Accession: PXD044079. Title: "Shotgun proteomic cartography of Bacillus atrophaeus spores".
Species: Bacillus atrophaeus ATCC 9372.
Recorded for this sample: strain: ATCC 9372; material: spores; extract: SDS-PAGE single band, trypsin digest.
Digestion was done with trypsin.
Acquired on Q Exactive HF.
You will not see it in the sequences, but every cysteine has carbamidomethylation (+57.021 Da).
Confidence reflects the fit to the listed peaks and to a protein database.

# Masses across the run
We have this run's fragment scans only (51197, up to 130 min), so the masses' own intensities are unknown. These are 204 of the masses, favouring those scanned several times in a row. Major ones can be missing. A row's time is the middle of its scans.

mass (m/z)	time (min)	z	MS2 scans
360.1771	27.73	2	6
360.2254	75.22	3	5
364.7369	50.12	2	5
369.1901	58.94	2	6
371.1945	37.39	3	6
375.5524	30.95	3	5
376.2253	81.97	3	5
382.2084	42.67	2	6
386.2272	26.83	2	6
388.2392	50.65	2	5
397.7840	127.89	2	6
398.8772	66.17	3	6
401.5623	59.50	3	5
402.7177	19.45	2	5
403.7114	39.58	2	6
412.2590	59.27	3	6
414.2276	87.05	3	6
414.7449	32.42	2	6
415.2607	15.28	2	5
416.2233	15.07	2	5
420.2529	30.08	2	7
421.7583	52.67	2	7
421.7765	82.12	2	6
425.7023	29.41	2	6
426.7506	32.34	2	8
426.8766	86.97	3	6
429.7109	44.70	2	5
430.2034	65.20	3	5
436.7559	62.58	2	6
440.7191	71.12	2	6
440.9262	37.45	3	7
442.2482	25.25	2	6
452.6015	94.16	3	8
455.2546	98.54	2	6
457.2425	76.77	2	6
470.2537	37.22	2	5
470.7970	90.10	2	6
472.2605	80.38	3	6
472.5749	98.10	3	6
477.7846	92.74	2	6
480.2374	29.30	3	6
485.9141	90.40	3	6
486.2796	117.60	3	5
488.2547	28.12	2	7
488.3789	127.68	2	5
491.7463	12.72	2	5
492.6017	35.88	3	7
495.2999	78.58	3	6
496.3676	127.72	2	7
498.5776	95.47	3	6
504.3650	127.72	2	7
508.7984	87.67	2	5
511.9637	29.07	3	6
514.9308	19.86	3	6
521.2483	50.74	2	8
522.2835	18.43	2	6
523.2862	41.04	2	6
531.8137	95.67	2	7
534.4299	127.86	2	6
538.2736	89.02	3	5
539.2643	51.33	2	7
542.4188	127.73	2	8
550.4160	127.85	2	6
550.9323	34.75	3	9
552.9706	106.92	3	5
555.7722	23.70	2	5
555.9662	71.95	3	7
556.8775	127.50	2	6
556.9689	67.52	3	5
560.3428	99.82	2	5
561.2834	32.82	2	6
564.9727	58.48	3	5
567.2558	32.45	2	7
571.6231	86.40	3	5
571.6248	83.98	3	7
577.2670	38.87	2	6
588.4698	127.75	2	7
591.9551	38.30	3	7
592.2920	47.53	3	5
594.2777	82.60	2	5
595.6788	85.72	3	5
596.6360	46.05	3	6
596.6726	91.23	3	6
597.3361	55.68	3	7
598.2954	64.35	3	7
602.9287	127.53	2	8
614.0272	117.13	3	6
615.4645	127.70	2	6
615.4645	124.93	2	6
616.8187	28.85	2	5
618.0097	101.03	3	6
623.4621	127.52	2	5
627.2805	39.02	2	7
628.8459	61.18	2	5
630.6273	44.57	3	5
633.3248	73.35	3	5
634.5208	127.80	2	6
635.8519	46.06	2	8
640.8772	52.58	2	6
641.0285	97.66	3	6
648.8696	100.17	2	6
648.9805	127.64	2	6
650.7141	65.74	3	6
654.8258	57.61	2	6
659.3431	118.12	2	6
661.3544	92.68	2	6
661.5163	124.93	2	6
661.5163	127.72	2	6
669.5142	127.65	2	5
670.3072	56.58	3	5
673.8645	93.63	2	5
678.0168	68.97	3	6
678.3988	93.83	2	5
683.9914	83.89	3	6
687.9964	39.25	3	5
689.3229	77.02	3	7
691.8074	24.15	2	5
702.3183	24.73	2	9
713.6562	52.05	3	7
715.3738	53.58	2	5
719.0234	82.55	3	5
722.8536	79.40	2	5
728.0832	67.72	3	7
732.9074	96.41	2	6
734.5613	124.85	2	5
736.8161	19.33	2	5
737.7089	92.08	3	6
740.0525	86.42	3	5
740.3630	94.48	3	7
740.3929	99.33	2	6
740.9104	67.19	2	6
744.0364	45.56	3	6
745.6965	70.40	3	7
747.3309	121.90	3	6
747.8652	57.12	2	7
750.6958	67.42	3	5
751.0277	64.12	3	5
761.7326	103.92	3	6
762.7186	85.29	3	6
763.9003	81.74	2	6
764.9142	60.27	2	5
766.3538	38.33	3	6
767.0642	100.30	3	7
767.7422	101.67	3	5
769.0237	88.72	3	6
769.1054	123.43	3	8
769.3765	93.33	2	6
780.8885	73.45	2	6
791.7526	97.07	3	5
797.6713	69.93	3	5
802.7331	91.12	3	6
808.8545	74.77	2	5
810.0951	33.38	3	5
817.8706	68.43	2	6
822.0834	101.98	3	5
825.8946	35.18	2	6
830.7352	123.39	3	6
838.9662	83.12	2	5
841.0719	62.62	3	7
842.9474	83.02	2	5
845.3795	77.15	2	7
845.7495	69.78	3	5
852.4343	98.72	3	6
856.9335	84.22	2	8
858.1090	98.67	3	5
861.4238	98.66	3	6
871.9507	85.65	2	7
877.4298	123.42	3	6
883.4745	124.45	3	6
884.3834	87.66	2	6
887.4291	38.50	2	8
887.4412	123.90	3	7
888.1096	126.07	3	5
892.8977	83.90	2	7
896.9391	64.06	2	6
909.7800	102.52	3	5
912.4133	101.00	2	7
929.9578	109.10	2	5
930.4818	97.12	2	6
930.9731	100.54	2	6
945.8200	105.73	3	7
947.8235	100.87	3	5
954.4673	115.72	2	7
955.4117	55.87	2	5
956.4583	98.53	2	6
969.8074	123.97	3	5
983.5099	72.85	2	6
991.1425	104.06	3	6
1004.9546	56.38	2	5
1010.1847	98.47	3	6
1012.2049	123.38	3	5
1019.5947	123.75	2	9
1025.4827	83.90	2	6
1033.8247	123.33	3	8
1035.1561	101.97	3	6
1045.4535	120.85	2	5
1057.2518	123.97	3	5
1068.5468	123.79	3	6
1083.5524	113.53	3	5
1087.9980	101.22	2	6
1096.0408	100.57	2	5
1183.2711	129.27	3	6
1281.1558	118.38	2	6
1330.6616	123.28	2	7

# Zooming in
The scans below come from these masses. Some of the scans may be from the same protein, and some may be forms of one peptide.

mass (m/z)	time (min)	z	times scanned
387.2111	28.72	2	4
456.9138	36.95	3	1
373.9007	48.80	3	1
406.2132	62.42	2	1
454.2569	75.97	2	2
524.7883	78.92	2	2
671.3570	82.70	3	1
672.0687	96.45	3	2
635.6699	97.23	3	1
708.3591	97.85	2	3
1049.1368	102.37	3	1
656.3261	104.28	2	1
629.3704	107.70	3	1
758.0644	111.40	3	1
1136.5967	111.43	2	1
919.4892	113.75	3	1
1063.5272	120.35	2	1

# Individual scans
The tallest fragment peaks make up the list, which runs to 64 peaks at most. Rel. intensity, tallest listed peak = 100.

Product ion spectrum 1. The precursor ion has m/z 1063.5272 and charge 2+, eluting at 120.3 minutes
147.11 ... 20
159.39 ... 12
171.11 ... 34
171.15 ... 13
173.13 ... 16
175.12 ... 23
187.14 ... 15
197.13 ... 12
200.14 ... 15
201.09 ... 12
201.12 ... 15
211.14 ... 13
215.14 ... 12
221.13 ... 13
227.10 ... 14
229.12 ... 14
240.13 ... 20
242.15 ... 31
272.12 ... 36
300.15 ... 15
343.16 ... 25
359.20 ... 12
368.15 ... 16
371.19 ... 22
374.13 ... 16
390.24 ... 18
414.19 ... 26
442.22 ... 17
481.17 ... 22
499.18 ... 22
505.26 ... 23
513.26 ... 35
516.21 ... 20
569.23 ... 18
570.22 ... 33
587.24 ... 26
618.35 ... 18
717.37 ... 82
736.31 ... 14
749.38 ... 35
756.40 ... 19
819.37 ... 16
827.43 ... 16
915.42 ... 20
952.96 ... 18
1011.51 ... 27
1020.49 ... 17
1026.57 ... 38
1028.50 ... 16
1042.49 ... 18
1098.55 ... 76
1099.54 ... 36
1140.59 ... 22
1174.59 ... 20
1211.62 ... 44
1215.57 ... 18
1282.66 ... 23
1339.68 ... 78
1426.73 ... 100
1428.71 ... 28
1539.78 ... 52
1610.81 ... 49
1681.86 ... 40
Proposed peptide: DSNGAAALSGAISYVMLDAATK
Confidence: almost certain
Other candidates: none
Protein: PTS system N-acetylglucosamine-specific transporter subunit IICB (BATR1942_01455, A0ABM5LU30)
Peak annotations:
| m/z | ion |
|---|---|
| 147.11 | y1 +K |
| 390.24 | y4 +AAT |
| 505.26 | y5 +D |
| 618.35 | y6 +L |
| 749.38 | y7 +M |
| 1011.51 | y9 +YV |
| 1098.55 | y10 +S |
| 1211.62 | y11 +I |
| 1282.66 | y12 +A |
| 1339.68 | y13 +G |
| 1426.73 | y14 +S |
| 1610.81 | y16 +AL |
| 1681.86 | y17 +A |
| 374.13 | b4 |
| 516.21 | b6 +AA |
| 587.24 | b7 +A |
| 915.42 | b11 |
| 1028.50 | b12 +I |
| 499.18 | b6-NH3 |
| 569.23 | b7-H2O |
| 570.22 | b7-NH3 |
| 173.13 | int. LS-CO |
| 201.12 | int. LS |
| 229.12 | int. LD |
| 242.15 | int. GAI |
| 300.15 | int. LDA |
| 371.19 | int. LDAA |

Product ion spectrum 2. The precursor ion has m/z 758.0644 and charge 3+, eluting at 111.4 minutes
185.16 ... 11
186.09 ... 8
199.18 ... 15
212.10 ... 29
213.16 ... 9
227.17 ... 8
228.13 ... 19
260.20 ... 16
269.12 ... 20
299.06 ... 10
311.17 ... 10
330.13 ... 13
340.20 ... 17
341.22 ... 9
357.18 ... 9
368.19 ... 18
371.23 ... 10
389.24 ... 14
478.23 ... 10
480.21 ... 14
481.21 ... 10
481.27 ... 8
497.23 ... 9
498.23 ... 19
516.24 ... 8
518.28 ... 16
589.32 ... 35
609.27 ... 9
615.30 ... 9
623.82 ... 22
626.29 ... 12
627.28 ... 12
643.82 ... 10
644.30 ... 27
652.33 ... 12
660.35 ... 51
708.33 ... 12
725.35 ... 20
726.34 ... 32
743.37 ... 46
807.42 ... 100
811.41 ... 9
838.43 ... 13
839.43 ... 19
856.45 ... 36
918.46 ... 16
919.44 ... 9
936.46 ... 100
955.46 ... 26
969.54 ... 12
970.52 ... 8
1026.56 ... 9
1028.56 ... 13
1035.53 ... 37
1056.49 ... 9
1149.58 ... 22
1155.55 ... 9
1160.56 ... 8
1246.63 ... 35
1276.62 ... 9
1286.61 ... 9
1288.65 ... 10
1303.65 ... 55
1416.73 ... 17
Proposed peptide: AGSNSVQVIIGPNVEFAAEELK
Confidence: almost certain
Other candidates: none
Protein: PTS system N-acetylglucosamine-specific transporter subunit IICB (BATR1942_01455, A0ABM5LU30)
Peak annotations:
| m/z | ion |
|---|---|
| 260.20 | y2 +LK |
| 389.24 | y3 +E |
| 518.28 | y4 +E |
| 589.32 | y5 +A |
| 660.35 | y6 +A |
| 807.42 | y7 +F |
| 936.46 | y8 +E |
| 1035.53 | y9 +V |
| 1149.58 | y10 +N |
| 1246.63 | y11 +P |
| 623.82 | y11²⁺ |
| 1303.65 | y12 +G |
| 652.33 | y12²⁺ |
| 1416.73 | y13 +I |
| 516.24 | b6 |
| 644.30 | b7 +Q |
| 743.37 | b8 +V |
| 856.45 | b9 +I |
| 969.54 | b10 +I |
| 1026.56 | b11 +G |
| 371.23 | y3-H2O |
| 918.46 | y8-H2O |
| 919.44 | y8-NH3 |
| 615.30 | y11-NH3²⁺ |
| 643.82 | y12-NH3²⁺ |
| 498.23 | b6-H2O |
| 626.29 | b7-H2O |
| 627.28 | b7-NH3 |
| 725.35 | b8-H2O |
| 726.34 | b8-NH3 |
| 838.43 | b9-H2O |
| 839.43 | b9-NH3 |
| 185.16 | int. VI-CO |
| 199.18 | int. II-CO |
| 212.10 | int. PN |
| 213.16 | int. VI |
| 227.17 | int. II |
| 228.13 | int. VQ |
| 269.12 | int. GPN |
| 311.17 | int. PNV |
| 341.22 | int. QVI |
| 368.19 | int. GPNV |

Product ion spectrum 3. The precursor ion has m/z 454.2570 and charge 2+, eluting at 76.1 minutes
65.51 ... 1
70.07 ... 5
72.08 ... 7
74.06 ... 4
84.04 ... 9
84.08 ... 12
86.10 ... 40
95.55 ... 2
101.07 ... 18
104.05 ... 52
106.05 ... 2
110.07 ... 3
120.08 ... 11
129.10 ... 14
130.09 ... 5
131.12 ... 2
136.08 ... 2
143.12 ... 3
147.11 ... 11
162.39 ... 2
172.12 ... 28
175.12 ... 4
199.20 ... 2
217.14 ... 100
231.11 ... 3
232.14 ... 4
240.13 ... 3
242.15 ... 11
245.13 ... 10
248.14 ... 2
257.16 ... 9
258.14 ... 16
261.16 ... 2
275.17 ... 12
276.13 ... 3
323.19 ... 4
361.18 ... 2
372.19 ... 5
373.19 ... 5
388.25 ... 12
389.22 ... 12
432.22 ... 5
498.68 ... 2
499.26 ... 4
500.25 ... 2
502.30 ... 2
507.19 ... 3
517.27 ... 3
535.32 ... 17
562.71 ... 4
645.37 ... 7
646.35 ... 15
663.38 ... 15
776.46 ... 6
Proposed peptide: MLQFLQK
Confidence: almost certain
Other candidates: none
Protein: PTS system N-acetylglucosamine-specific transporter subunit IICB (BATR1942_01455, A0ABM5LU30)
Peak annotations:
| m/z | ion |
|---|---|
| 147.11 | y1 +K |
| 275.17 | y2 +Q |
| 388.25 | y3 +L |
| 535.32 | y4 +F |
| 663.38 | y5 +Q |
| 776.46 | y6 +L |
| 245.13 | b2 +ML |
| 373.19 | b3 +Q |
| 129.10 | y1-H2O |
| 130.09 | y1-NH3 |
| 257.16 | y2-H2O |
| 258.14 | y2-NH3 |
| 646.35 | y5-NH3 |
| 217.14 | a2 |
| 242.15 | int. LQ |
| 248.14 | int. QF-CO |
| 261.16 | int. FL |
| 276.13 | int. QF |
| 389.22 | int. LQF |
| 502.30 | int. LQFL |
| 517.27 | int. QFLQ |
| 84.04 | immonium Q-NH3 |
| 84.08 | immonium K-NH3 |
| 86.10 | immonium L/I |
| 101.07 | immonium Q |
| 104.05 | immonium M |
| 120.08 | immonium F |

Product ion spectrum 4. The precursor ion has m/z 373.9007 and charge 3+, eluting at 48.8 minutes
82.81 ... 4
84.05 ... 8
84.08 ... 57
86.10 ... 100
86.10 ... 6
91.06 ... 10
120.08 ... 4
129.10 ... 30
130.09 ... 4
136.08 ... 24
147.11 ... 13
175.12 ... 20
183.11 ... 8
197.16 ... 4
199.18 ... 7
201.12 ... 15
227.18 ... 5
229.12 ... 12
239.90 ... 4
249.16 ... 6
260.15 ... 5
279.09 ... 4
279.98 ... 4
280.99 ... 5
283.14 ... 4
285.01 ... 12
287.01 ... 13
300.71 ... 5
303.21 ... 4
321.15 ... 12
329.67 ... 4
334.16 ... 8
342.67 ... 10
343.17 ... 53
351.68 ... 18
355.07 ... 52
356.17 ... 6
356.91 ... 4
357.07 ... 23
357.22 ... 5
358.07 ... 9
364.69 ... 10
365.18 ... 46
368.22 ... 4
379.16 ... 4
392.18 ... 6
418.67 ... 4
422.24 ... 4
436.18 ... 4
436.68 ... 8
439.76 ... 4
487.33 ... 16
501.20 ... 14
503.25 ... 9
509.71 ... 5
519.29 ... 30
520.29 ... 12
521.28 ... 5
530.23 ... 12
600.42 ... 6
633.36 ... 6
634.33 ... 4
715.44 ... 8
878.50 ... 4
Proposed peptide: KLYDLIAKR
Confidence: almost certain
Other candidates: none
Protein: DNA topoisomerase 3 (topB, A0ABM5M4I6)
Peak annotations:
| m/z | ion |
|---|---|
| 175.12 | y1 +R |
| 303.21 | y2 +K |
| 487.33 | y4 +IA |
| 600.42 | y5 +L |
| 300.71 | y5²⁺ |
| 715.44 | y6 +D |
| 878.50 | y7 +Y |
| 439.76 | y7²⁺ |
| 633.36 | b5 |
| 357.22 | y3-NH3 |
| 503.25 | b4-NH3 |
| 368.22 | parent-NH3³⁺ |
| 392.18 | int. LYD |
| 84.08 | immonium K-NH3 |
| 86.10 | immonium L/I |
| 136.08 | immonium Y |

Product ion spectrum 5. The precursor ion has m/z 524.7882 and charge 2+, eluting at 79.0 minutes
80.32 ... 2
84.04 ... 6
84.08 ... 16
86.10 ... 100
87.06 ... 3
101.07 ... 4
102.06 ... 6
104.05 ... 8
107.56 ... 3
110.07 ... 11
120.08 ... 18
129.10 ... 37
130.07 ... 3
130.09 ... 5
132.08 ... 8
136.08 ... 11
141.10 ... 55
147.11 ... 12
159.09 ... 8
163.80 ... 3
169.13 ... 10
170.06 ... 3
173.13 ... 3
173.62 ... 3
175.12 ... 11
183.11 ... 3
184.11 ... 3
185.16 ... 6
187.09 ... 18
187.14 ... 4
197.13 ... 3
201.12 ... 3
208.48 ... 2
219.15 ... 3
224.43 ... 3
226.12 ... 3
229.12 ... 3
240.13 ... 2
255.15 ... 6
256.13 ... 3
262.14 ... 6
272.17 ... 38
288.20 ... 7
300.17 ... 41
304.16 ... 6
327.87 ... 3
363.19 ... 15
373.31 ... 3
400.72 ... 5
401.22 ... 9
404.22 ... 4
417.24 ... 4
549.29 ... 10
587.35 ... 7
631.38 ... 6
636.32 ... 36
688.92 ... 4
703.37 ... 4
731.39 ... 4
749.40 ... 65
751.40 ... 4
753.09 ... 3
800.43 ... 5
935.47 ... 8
Proposed peptide: LWISSVTDK
Confidence: almost certain
Other candidates: none
Protein: DNA topoisomerase 3 (topB, A0ABM5M4I6)
Peak annotations:
| m/z | ion |
|---|---|
| 147.11 | y1 +K |
| 262.14 | y2 +D |
| 363.19 | y3 +T |
| 549.29 | y5 +SV |
| 636.32 | y6 +S |
| 749.40 | y7 +I |
| 935.47 | y8 +W |
| 300.17 | b2 +LW |
| 129.10 | y1-H2O |
| 130.09 | y1-NH3 |
| 731.39 | y7-H2O |
| 272.17 | a2 |
| 173.13 | int. IS-CO |
| 183.11 | int. IS-H2O |
| 201.12 | int. IS |
| 84.08 | immonium K-NH3 |
| 86.10 | immonium L/I |
| 159.09 | immonium W |

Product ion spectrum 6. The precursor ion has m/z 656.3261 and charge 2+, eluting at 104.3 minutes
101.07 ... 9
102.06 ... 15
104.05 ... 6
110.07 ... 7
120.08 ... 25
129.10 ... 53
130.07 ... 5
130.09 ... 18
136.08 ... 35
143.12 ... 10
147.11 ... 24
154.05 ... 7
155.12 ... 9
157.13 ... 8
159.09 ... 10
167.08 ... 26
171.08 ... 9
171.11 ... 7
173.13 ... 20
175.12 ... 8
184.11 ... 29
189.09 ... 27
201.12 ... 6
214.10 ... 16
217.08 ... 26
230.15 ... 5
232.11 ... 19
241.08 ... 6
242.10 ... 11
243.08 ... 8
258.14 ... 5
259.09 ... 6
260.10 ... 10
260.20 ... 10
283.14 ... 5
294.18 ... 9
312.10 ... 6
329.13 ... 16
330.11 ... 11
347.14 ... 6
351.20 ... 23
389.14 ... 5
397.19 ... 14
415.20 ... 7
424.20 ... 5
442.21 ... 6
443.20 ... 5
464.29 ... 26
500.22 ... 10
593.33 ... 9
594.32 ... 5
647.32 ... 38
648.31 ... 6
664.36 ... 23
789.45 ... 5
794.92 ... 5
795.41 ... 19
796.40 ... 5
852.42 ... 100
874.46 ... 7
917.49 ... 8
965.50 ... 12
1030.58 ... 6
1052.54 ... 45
Proposed peptide: QMSIGMAELGFK
Confidence: almost certain
Other candidates: none
Protein: tRNA-dihydrouridine synthase (BATR1942_01630, A0ABM5LUA1)
Peak annotations:
| m/z | ion |
|---|---|
| 147.11 | y1 +K |
| 294.18 | y2 +F |
| 351.20 | y3 +G |
| 464.29 | y4 +L |
| 593.33 | y5 +E |
| 664.36 | y6 +A |
| 795.41 | y7 +M |
| 852.42 | y8 +G |
| 965.50 | y9 +I |
| 1052.54 | y10 +S |
| 260.10 | b2 +QM |
| 347.14 | b3 +S |
| 129.10 | y1-H2O |
| 130.09 | y1-NH3 |
| 242.10 | b2-H2O |
| 243.08 | b2-NH3 |
| 329.13 | b3-H2O |
| 330.11 | b3-NH3 |
| 442.21 | b4-H2O |
| 443.20 | b4-NH3 |
| 500.22 | b5-NH3 |
| 101.07 | a1 |
| 232.11 | a2 |
| 647.32 | parent-H2O²⁺ |
| 143.12 | int. IG-CO |
| 171.11 | int. IG |
| 173.13 | int. SI-CO |
| 201.12 | int. SI |
| 258.14 | int. SIG |
| 102.06 | immonium E |
| 104.05 | immonium M |
| 120.08 | immonium F |

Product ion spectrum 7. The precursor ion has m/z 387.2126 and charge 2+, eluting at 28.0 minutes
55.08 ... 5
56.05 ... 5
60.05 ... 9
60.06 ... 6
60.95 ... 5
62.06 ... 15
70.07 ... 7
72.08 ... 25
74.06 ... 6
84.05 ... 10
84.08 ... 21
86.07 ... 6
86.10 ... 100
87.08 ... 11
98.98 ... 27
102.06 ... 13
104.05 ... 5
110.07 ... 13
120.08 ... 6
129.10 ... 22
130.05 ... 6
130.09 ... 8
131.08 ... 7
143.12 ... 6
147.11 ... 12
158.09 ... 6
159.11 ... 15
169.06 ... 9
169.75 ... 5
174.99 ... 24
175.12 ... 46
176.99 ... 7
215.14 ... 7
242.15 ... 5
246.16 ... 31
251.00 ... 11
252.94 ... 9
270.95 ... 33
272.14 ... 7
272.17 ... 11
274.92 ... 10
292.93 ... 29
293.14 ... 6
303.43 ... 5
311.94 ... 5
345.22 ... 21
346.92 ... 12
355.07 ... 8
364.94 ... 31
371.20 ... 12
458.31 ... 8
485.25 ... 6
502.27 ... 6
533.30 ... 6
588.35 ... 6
Proposed peptide: EGELVAR
Confidence: almost certain
Other candidates: none
Protein: DNA topoisomerase 3 (topB, A0ABM5M4I6)
Peak annotations:
| m/z | ion |
|---|---|
| 175.12 | y1 +R |
| 246.16 | y2 +A |
| 345.22 | y3 +V |
| 458.31 | y4 +L |
| 158.09 | y1-NH3 |
| 169.06 | b2-H2O |
| 102.06 | a1 |
| 72.08 | immonium V |
| 84.05 | immonium E-H2O |
| 86.10 | immonium L/I |

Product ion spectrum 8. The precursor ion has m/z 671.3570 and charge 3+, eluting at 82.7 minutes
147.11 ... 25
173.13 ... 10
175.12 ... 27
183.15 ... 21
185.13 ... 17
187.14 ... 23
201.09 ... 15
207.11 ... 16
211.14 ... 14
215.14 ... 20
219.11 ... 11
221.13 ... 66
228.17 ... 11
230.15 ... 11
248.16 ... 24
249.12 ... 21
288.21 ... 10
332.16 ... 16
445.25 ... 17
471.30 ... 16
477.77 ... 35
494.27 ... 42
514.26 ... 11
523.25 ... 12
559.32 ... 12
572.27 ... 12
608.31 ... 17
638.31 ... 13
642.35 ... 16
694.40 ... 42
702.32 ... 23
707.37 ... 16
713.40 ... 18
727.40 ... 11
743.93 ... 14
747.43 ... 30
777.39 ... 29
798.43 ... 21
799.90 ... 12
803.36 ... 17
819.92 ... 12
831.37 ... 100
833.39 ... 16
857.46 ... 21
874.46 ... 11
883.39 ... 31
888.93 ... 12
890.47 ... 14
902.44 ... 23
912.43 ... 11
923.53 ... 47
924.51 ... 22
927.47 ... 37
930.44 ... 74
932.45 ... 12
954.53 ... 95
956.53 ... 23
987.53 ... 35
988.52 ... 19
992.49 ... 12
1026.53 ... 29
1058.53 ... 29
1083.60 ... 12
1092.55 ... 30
Proposed peptide: DRLEGMEVKPYALYVTK
Confidence: almost certain
Other candidates: none
Protein: DNA topoisomerase 3 (topB, A0ABM5M4I6)
Peak annotations:
| m/z | ion |
|---|---|
| 147.11 | y1 +K |
| 248.16 | y2 +T |
| 954.53 | y8 |
| 477.77 | y8²⁺ |
| 514.26 | b4 |
| 702.32 | b6 +GM |
| 831.37 | b7 +E |
| 930.44 | b8 +V |
| 1058.53 | b9 +K |
| 230.15 | y2-H2O |
| 249.12 | b4-NH3²⁺ |
| 912.43 | b8-H2O |
| 902.44 | a8 |
| 332.16 | int. PYA |
| 445.25 | int. PYAL |
| 608.31 | int. PYALY |

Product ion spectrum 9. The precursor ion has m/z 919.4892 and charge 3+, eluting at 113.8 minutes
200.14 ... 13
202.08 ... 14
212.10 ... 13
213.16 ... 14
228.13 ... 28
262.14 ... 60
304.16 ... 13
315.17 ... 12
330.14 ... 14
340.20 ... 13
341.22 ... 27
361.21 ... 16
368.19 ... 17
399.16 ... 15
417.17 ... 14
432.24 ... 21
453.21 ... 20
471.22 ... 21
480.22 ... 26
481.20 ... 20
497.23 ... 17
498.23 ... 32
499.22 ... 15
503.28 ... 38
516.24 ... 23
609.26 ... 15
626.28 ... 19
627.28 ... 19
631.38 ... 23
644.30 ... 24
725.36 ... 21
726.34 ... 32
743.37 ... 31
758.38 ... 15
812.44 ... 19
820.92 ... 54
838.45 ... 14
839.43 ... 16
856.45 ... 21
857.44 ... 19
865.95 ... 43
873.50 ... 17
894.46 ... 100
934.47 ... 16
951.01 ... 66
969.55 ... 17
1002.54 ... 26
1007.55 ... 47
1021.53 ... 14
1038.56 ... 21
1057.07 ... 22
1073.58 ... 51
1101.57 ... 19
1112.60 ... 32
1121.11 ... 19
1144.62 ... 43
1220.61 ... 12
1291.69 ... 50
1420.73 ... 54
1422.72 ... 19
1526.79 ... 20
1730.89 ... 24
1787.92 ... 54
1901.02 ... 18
Against scan 2, this peptide measures about 484.27 Da heavier. Shared peaks include that scan's b6, b7, b8, b9 and b10. Moved by the same mass: scan 2's y3 to 873.50 (y8 here), y4 to 1002.54 (y9 here), y5 to 1073.58 (y10 here), y6 to 1144.62 (y11 here), y7 to 1291.69 (y12 here).
Proposed peptide: AGSNSVQVIIGPNVEFAAEELKAAVKD
Confidence: almost certain
Other candidates: none
Protein: PTS system N-acetylglucosamine-specific transporter subunit IICB (BATR1942_01455, A0ABM5LU30)
Peak annotations:
| m/z | ion |
|---|---|
| 262.14 | y2 +KD |
| 361.21 | y3 +V |
| 432.24 | y4 +A |
| 503.28 | y5 +A |
| 631.38 | y6 +K |
| 873.50 | y8 +EL |
| 1002.54 | y9 +E |
| 1073.58 | y10 +A |
| 1144.62 | y11 +A |
| 1291.69 | y12 +F |
| 1420.73 | y13 +E |
| 1730.89 | y16 +PNV |
| 865.95 | y16²⁺ |
| 1787.92 | y17 +G |
| 894.46 | y17²⁺ |
| 1901.02 | y18 +I |
| 951.01 | y18²⁺ |
| 1007.55 | y19²⁺ +I |
| 1057.07 | y20²⁺ +V |
| 1121.11 | y21²⁺ +Q |
| 330.14 | b4 |
| 417.17 | b5 +S |
| 516.24 | b6 +V |
| 644.30 | b7 +Q |
| 743.37 | b8 +V |
| 856.45 | b9 +I |
| 969.55 | b10 +I |
| 857.44 | y16-NH3²⁺ |
| 1112.60 | y21-NH3²⁺ |
| 399.16 | b5-H2O |
| 498.23 | b6-H2O |
| 499.22 | b6-NH3 |
| 626.28 | b7-H2O |
| 627.28 | b7-NH3 |
| 725.36 | b8-H2O |
| 726.34 | b8-NH3 |
| 838.45 | b9-H2O |
| 839.43 | b9-NH3 |
| 1220.61 | b13-NH3 |
| 200.14 | int. KA |
| 202.08 | int. SN |
| 212.10 | int. PN |
| 213.16 | int. VI |
| 228.13 | int. VQ |
| 315.17 | int. SVQ |
| 341.22 | int. QVI |
| 368.19 | int. GPNV |

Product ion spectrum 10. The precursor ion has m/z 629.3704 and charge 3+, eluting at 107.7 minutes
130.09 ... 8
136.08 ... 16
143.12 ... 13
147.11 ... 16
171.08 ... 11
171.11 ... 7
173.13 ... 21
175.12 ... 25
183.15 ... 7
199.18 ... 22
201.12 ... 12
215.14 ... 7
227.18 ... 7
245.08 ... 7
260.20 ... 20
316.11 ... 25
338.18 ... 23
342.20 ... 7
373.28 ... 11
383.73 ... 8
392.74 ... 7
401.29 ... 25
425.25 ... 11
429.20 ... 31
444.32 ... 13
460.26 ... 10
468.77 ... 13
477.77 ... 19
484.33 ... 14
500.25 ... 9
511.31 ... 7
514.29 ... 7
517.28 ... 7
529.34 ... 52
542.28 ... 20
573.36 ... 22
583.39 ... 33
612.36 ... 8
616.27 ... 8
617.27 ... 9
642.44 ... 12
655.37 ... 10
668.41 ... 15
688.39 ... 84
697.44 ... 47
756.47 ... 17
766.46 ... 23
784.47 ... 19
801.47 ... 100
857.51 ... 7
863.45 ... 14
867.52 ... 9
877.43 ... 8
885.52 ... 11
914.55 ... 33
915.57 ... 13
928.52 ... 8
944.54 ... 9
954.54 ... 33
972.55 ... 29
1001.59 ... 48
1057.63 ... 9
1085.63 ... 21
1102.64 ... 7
Proposed peptide: LRLTVNSTSLIDEALLK
Confidence: almost certain
Other candidates: none
Protein: PTS system N-acetylglucosamine-specific transporter subunit IICB (BATR1942_01455, A0ABM5LU30)
Peak annotations:
| m/z | ion |
|---|---|
| 147.11 | y1 +K |
| 260.20 | y2 +L |
| 373.28 | y3 +L |
| 444.32 | y4 +A |
| 573.36 | y5 +E |
| 688.39 | y6 +D |
| 801.47 | y7 +I |
| 914.55 | y8 +L |
| 1001.59 | y9 +S |
| 1102.64 | y10 +T |
| 484.33 | b4 |
| 583.39 | b5 +V |
| 697.44 | b6 +N |
| 784.47 | b7 +S |
| 392.74 | b7²⁺ |
| 885.52 | b8 +T |
| 972.55 | b9 +S |
| 1085.63 | b10 +L |
| 130.09 | y1-NH3 |
| 766.46 | b7-H2O |
| 383.73 | b7-H2O²⁺ |
| 954.54 | b9-H2O |
| 477.77 | b9-H2O²⁺ |
| 756.47 | a7 |
| 857.51 | a8 |
| 944.54 | a9 |
| 1057.63 | a10 |
| 173.13 | int. TV-CO |
| 199.18 | int. LI-CO |
| 201.12 | int. TV |
| 215.14 | int. LT |
| 227.18 | int. LI |
| 245.08 | int. DE |
| 316.11 | int. DEA |
| 342.20 | int. LID |
| 429.20 | int. IDEA |

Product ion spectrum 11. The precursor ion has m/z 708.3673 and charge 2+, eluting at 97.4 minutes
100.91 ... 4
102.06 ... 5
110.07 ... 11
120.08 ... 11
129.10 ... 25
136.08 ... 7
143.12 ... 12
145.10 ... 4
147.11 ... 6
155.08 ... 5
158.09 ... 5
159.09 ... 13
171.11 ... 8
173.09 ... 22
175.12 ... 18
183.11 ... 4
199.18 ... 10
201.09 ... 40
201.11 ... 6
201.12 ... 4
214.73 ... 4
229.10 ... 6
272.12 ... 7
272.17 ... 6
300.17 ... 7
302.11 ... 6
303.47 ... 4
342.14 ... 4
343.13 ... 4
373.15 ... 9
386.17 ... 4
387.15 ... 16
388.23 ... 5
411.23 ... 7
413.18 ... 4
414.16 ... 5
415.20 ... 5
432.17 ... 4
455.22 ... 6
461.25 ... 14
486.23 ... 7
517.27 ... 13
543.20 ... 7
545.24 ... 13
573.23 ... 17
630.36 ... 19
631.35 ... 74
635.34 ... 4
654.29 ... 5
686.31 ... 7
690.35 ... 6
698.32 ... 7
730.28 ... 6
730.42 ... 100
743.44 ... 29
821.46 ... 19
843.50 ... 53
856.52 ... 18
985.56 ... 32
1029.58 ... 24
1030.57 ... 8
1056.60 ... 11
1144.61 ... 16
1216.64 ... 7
Proposed peptide: AEADWIVGINATR
Confidence: almost certain
Other candidates: none
Protein: DNA topoisomerase 3 (topB, A0ABM5M4I6)
Peak annotations:
| m/z | ion |
|---|---|
| 175.12 | y1 +R |
| 461.25 | y4 +NAT |
| 631.35 | y6 +GI |
| 730.42 | y7 +V |
| 843.50 | y8 +I |
| 1029.58 | y9 +W |
| 1144.61 | y10 +D |
| 201.09 | b2 +AE |
| 272.12 | b3 +A |
| 387.15 | b4 +D |
| 573.23 | b5 +W |
| 686.31 | b6 +I |
| 158.09 | y1-NH3 |
| 173.09 | a2 |
| 545.24 | a5 |
| 143.12 | int. GI-CO |
| 171.11 | int. GI |
| 272.17 | int. WI-CO |
| 300.17 | int. WI |
| 302.11 | int. DW |
| 373.15 | int. ADW |
| 415.20 | int. DWI |
| 102.06 | immonium E |
| 159.09 | immonium W |
Another precursor seems to contribute: GSDTAEILLENVR [z=2] - y3 388.23, b5 432.17, y4 517.27, y5 630.36, y6 743.44, y7 856.52, y8 985.56

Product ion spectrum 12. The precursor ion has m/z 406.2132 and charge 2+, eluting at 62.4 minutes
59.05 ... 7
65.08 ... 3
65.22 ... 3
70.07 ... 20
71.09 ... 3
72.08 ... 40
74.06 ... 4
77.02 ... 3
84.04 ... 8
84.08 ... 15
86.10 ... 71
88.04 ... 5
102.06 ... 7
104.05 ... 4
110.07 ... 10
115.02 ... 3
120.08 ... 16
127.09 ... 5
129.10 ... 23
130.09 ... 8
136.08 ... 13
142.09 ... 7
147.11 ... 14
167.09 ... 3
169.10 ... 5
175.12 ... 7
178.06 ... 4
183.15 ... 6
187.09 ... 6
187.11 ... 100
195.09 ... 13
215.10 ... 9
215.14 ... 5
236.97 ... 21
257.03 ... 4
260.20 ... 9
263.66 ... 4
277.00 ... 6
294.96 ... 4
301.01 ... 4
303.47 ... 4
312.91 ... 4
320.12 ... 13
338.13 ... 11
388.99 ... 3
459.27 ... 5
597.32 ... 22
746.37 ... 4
Proposed peptide: DVSSYLK
Confidence: more likely than not
Other candidates: none
Protein: DNA topoisomerase 3 (topB, A0ABM5M4I6), if the peptide is right
Peak annotations:
| m/z | ion |
|---|---|
| 147.11 | y1 +K |
| 260.20 | y2 +L |
| 597.32 | y5 +SSY |
| 215.10 | b2 +DV |
| 129.10 | y1-H2O |
| 130.09 | y1-NH3 |
| 88.04 | a1 |
| 187.11 | a2 |
| 320.12 | int. SSY-H2O |
| 338.13 | int. SSY |
| 72.08 | immonium V |
| 84.08 | immonium K-NH3 |
| 86.10 | immonium L/I |
| 136.08 | immonium Y |

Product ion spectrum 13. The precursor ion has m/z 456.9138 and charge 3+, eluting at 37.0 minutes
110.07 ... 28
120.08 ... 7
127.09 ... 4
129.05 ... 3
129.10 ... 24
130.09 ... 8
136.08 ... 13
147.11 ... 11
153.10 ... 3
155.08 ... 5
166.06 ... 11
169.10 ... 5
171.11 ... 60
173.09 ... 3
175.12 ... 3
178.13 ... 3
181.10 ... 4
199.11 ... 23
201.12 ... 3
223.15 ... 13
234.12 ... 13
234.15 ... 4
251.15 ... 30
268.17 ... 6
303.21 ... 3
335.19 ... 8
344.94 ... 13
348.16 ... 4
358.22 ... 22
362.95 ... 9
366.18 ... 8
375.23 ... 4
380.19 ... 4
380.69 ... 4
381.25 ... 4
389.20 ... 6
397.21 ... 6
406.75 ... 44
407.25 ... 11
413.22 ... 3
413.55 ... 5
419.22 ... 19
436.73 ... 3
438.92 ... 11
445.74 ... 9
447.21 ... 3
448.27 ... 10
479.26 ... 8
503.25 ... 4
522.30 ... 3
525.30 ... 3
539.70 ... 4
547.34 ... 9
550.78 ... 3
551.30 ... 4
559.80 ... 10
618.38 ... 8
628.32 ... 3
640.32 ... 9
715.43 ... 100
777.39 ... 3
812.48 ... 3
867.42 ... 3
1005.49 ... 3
Proposed peptide: LHLDLHDKYSK
Confidence: almost certain
Other candidates: none
Protein: tRNA-dihydrouridine synthase (BATR1942_01630, A0ABM5LUA1)
Peak annotations:
| m/z | ion |
|---|---|
| 147.11 | y1 +K |
| 234.15 | y2 +S |
| 397.21 | y3 +Y |
| 199.11 | y3²⁺ |
| 525.30 | y4 +K |
| 640.32 | y5 +D |
| 777.39 | y6 +H |
| 389.20 | y6²⁺ |
| 445.74 | y7²⁺ +L |
| 1005.49 | y8 +D |
| 503.25 | y8²⁺ |
| 559.80 | y9²⁺ +L |
| 628.32 | y10²⁺ +H |
| 419.22 | y10³⁺ |
| 251.15 | b2 +LH |
| 479.26 | b4 +LD |
| 129.10 | y1-H2O |
| 130.09 | y1-NH3 |
| 380.19 | y6-H2O²⁺ |
| 380.69 | y6-NH3²⁺ |
| 436.73 | y7-H2O²⁺ |
| 550.78 | y9-H2O²⁺ |
| 223.15 | a2 |
| 366.18 | int. HLD |
| 110.07 | immonium H |
| 136.08 | immonium Y |
Another precursor seems to contribute: TPPAVISTK [z=2] - y3 335.19, y5 547.34, y6 618.38, y7 715.43, y8 812.48

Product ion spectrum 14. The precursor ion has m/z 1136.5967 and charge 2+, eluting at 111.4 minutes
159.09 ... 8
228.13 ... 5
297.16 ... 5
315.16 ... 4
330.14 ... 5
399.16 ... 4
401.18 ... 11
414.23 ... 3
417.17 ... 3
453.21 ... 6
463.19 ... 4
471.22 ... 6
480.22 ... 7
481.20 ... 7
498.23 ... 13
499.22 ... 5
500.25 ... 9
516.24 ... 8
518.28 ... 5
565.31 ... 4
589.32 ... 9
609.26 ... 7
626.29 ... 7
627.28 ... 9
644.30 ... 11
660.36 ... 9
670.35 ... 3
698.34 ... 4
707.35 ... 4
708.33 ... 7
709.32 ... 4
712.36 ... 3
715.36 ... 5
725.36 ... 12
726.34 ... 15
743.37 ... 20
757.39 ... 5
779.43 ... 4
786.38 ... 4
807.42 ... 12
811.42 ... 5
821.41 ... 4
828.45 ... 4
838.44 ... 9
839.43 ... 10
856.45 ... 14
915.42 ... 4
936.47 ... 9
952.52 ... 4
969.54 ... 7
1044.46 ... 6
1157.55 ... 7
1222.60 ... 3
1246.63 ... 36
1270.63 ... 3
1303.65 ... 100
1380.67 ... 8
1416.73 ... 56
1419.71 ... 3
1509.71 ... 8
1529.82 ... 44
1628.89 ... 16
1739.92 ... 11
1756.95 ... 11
Same neutral mass as scan 2, at another charge and at about the same time. Recurring here: scan 2's y4, y5, y6, y7, y8, y11, y12 and y13.
Proposed peptide: AGSNSVQVIIGPNVEFAAEELK
Confidence: almost certain
Other candidates: none
Protein: PTS system N-acetylglucosamine-specific transporter subunit IICB (BATR1942_01455, A0ABM5LU30)
Peak annotations:
| m/z | ion |
|---|---|
| 518.28 | y4 |
| 589.32 | y5 +A |
| 660.36 | y6 +A |
| 807.42 | y7 +F |
| 936.47 | y8 +E |
| 1246.63 | y11 +PNV |
| 1303.65 | y12 +G |
| 1416.73 | y13 +I |
| 1529.82 | y14 +I |
| 1628.89 | y15 +V |
| 1756.95 | y16 +Q |
| 330.14 | b4 |
| 417.17 | b5 +S |
| 516.24 | b6 +V |
| 644.30 | b7 +Q |
| 743.37 | b8 +V |
| 856.45 | b9 +I |
| 969.54 | b10 +I |
| 1739.92 | y16-NH3 |
| 399.16 | b5-H2O |
| 498.23 | b6-H2O |
| 626.29 | b7-H2O |
| 627.28 | b7-NH3 |
| 725.36 | b8-H2O |
| 726.34 | b8-NH3 |
| 838.44 | b9-H2O |
| 839.43 | b9-NH3 |
| 952.52 | b10-NH3 |
| 228.13 | int. VQ |
| 297.16 | int. SVQ-H2O |
| 315.16 | int. SVQ |
| 414.23 | int. SVQV |

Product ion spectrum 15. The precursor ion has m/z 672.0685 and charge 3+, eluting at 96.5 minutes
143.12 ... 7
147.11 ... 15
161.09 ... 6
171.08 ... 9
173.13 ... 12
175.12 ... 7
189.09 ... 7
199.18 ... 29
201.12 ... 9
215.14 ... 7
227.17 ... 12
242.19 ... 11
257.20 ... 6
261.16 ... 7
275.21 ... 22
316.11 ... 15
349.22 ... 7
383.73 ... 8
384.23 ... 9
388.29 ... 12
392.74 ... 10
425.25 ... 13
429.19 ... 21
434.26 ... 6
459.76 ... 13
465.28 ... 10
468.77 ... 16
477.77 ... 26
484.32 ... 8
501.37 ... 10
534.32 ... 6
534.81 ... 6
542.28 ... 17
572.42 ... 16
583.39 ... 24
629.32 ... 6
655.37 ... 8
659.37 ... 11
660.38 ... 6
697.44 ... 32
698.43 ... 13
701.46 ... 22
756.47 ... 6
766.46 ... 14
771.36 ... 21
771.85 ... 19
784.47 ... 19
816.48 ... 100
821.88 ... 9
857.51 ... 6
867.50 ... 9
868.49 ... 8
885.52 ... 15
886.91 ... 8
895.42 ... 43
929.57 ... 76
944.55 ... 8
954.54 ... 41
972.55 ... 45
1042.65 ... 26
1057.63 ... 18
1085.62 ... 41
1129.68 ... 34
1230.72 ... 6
Compared with scan 10, this peptide measures about 128.09 Da heavier. Shared peaks include scan 10's b5, b6, b7, b7²⁺, b8, b9, b10 and y1. Shifted by that mass: that scan's y2 to 388.29 (y3 here), y3 to 501.37 (y4 here), y4 to 572.42 (y5 here), y5 to 701.46 (y6 here), y6 to 816.48 (y7 here).
Proposed peptide: LRLTVNSTSLIDEALLKK
Confidence: almost certain
Other candidates: none
Protein: PTS system N-acetylglucosamine-specific transporter subunit IICB (BATR1942_01455, A0ABM5LU30)
Peak annotations:
| m/z | ion |
|---|---|
| 147.11 | y1 +K |
| 275.21 | y2 +K |
| 388.29 | y3 +L |
| 501.37 | y4 +L |
| 572.42 | y5 +A |
| 701.46 | y6 +E |
| 816.48 | y7 +D |
| 929.57 | y8 +I |
| 465.28 | y8²⁺ |
| 1042.65 | y9 +L |
| 1129.68 | y10 +S |
| 1230.72 | y11 +T |
| 484.32 | b4 |
| 583.39 | b5 +V |
| 697.44 | b6 +N |
| 349.22 | b6²⁺ |
| 784.47 | b7 +S |
| 392.74 | b7²⁺ |
| 885.52 | b8 +T |
| 972.55 | b9 +S |
| 1085.62 | b10 +L |
| 257.20 | y2-H2O |
| 766.46 | b7-H2O |
| 383.73 | b7-H2O²⁺ |
| 384.23 | b7-NH3²⁺ |
| 867.50 | b8-H2O |
| 868.49 | b8-NH3 |
| 434.26 | b8-H2O²⁺ |
| 954.54 | b9-H2O |
| 477.77 | b9-H2O²⁺ |
| 534.32 | b10-H2O²⁺ |
| 534.81 | b10-NH3²⁺ |
| 756.47 | a7 |
| 944.55 | a9 |
| 1057.63 | a10 |
| 161.09 | int. ST-CO |
| 171.08 | int. ST-H2O |
| 173.13 | int. TV-CO |
| 189.09 | int. ST |
| 199.18 | int. LI-CO |
| 201.12 | int. TV |
| 215.14 | int. LT |
| 227.17 | int. LI |
| 242.19 | int. LK |
| 316.11 | int. DEA |
| 429.19 | int. IDEA |

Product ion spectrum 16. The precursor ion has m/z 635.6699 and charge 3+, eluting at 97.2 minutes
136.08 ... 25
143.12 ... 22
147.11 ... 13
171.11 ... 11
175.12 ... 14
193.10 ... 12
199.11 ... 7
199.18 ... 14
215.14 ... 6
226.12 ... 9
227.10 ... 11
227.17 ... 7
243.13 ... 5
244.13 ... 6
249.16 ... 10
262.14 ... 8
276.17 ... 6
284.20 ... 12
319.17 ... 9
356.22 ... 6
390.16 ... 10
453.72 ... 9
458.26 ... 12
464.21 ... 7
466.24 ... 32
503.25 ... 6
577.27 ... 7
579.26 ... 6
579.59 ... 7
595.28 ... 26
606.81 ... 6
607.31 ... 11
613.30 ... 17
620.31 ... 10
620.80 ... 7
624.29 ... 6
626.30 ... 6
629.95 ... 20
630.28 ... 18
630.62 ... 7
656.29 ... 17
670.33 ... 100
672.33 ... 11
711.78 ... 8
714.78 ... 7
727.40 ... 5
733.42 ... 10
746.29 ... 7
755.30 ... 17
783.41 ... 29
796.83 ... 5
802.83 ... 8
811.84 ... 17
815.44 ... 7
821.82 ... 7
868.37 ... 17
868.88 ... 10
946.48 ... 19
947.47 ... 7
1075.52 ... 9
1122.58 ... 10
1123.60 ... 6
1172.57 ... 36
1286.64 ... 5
Proposed peptide: FKDTKLPEYLGFFSGR
Confidence: almost certain
Other candidates: none
Protein: PTS system N-acetylglucosamine-specific transporter subunit IICB (BATR1942_01455, A0ABM5LU30)
Peak annotations:
| m/z | ion |
|---|---|
| 175.12 | y1 +R |
| 319.17 | y3 +SG |
| 466.24 | y4 +F |
| 613.30 | y5 +F |
| 670.33 | y6 +G |
| 783.41 | y7 +L |
| 946.48 | y8 +Y |
| 1075.52 | y9 +E |
| 1172.57 | y10 +P |
| 276.17 | b2 +FK |
| 733.42 | b6 |
| 1122.58 | b9 +PEY |
| 390.16 | int. PEY |
| 458.26 | int. DTKL |
| 136.08 | immonium Y |

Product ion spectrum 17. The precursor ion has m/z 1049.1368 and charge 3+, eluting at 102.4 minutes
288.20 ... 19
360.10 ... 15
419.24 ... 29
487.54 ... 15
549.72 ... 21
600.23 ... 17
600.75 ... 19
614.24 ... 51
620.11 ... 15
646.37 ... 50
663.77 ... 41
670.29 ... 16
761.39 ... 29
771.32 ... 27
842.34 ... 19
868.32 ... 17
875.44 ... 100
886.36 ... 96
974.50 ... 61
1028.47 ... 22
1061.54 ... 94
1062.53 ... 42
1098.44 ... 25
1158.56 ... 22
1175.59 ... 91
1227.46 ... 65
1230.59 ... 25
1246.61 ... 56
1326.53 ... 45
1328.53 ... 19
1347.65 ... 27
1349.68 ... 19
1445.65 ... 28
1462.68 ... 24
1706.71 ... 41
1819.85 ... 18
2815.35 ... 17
Proposed peptide: TPGREDDDPDEVLDEDTANSVNDNLMLR
Confidence: almost certain
Other candidates: none
Protein: PTS system N-acetylglucosamine-specific transporter subunit IICB (BATR1942_01455, A0ABM5LU30)
Peak annotations:
| m/z | ion |
|---|---|
| 288.20 | y2 +LR |
| 419.24 | y3 +M |
| 646.37 | y5 +NL |
| 761.39 | y6 +D |
| 875.44 | y7 +N |
| 974.50 | y8 +V |
| 1061.54 | y9 +S |
| 1175.59 | y10 +N |
| 1246.61 | y11 +A |
| 1347.65 | y12 +T |
| 1462.68 | y13 +D |
| 1819.85 | y16 +LDE |
| 1445.65 | y25²⁺ |
| 771.32 | b7 |
| 886.36 | b8 +D |
| 1098.44 | b10 +PD |
| 549.72 | b10²⁺ |
| 1227.46 | b11 +E |
| 614.24 | b11²⁺ |
| 1326.53 | b12 +V |
| 663.77 | b12²⁺ |
| 842.34 | b15²⁺ +LDE |
| 1158.56 | y10-NH3 |
| 360.10 | int. EDD |

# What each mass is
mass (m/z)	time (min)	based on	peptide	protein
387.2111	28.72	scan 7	EGELVAR	topB
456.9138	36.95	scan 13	LHLDLHDKYSK	tRNA-dihydrouridine synthase (A0ABM5LUA1)
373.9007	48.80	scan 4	KLYDLIAKR	topB
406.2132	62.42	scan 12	DVSSYLK (uncertain)	topB, if the peptide is right
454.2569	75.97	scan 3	MLQFLQK	PTS system N-acetylglucosamine-specific transporter subunit IICB (A0ABM5LU30)
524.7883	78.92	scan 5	LWISSVTDK	topB
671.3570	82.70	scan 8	DRLEGMEVKPYALYVTK	topB
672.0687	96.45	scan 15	LRLTVNSTSLIDEALLKK	PTS system N-acetylglucosamine-specific transporter subunit IICB (A0ABM5LU30)
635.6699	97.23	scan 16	FKDTKLPEYLGFFSGR	PTS system N-acetylglucosamine-specific transporter subunit IICB (A0ABM5LU30)
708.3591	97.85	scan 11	AEADWIVGINATR	topB
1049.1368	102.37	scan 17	TPGREDDDPDEVLDEDTANSVNDNLMLR	PTS system N-acetylglucosamine-specific transporter subunit IICB (A0ABM5LU30)
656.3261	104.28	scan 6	QMSIGMAELGFK	tRNA-dihydrouridine synthase (A0ABM5LUA1)
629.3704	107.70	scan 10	LRLTVNSTSLIDEALLK	PTS system N-acetylglucosamine-specific transporter subunit IICB (A0ABM5LU30)
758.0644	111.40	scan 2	AGSNSVQVIIGPNVEFAAEELK	PTS system N-acetylglucosamine-specific transporter subunit IICB (A0ABM5LU30)
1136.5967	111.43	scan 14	AGSNSVQVIIGPNVEFAAEELK	PTS system N-acetylglucosamine-specific transporter subunit IICB (A0ABM5LU30)
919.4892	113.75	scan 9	AGSNSVQVIIGPNVEFAAEELKAAVKD	PTS system N-acetylglucosamine-specific transporter subunit IICB (A0ABM5LU30)
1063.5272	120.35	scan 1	DSNGAAALSGAISYVMLDAATK	PTS system N-acetylglucosamine-specific transporter subunit IICB (A0ABM5LU30)

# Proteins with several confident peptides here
- Scans 1, 2, 3, 9, 10, 14, 15, 16 and 17: 8 peptides of PTS system N-acetylglucosamine-specific transporter subunit IICB (BATR1942_01455, A0ABM5LU30). These scans cover residues 1-7, 65-86, 113-128, 356-383, 401-418 and 427-453 of its 453 residues.
- Scans 4, 5, 7, 8 and 11: 5 peptides of DNA topoisomerase 3 (topB, A0ABM5M4I6). These scans cover residues 109-115, 130-138, 164-176, 328-344 and 386-394 of its 728 residues. Scan 12 may belong here too.
- Scans 6 and 13: 2 peptides of tRNA-dihydrouridine synthase (BATR1942_01630, A0ABM5LUA1). These scans cover residues 86-97 and 260-270 of its 327 residues.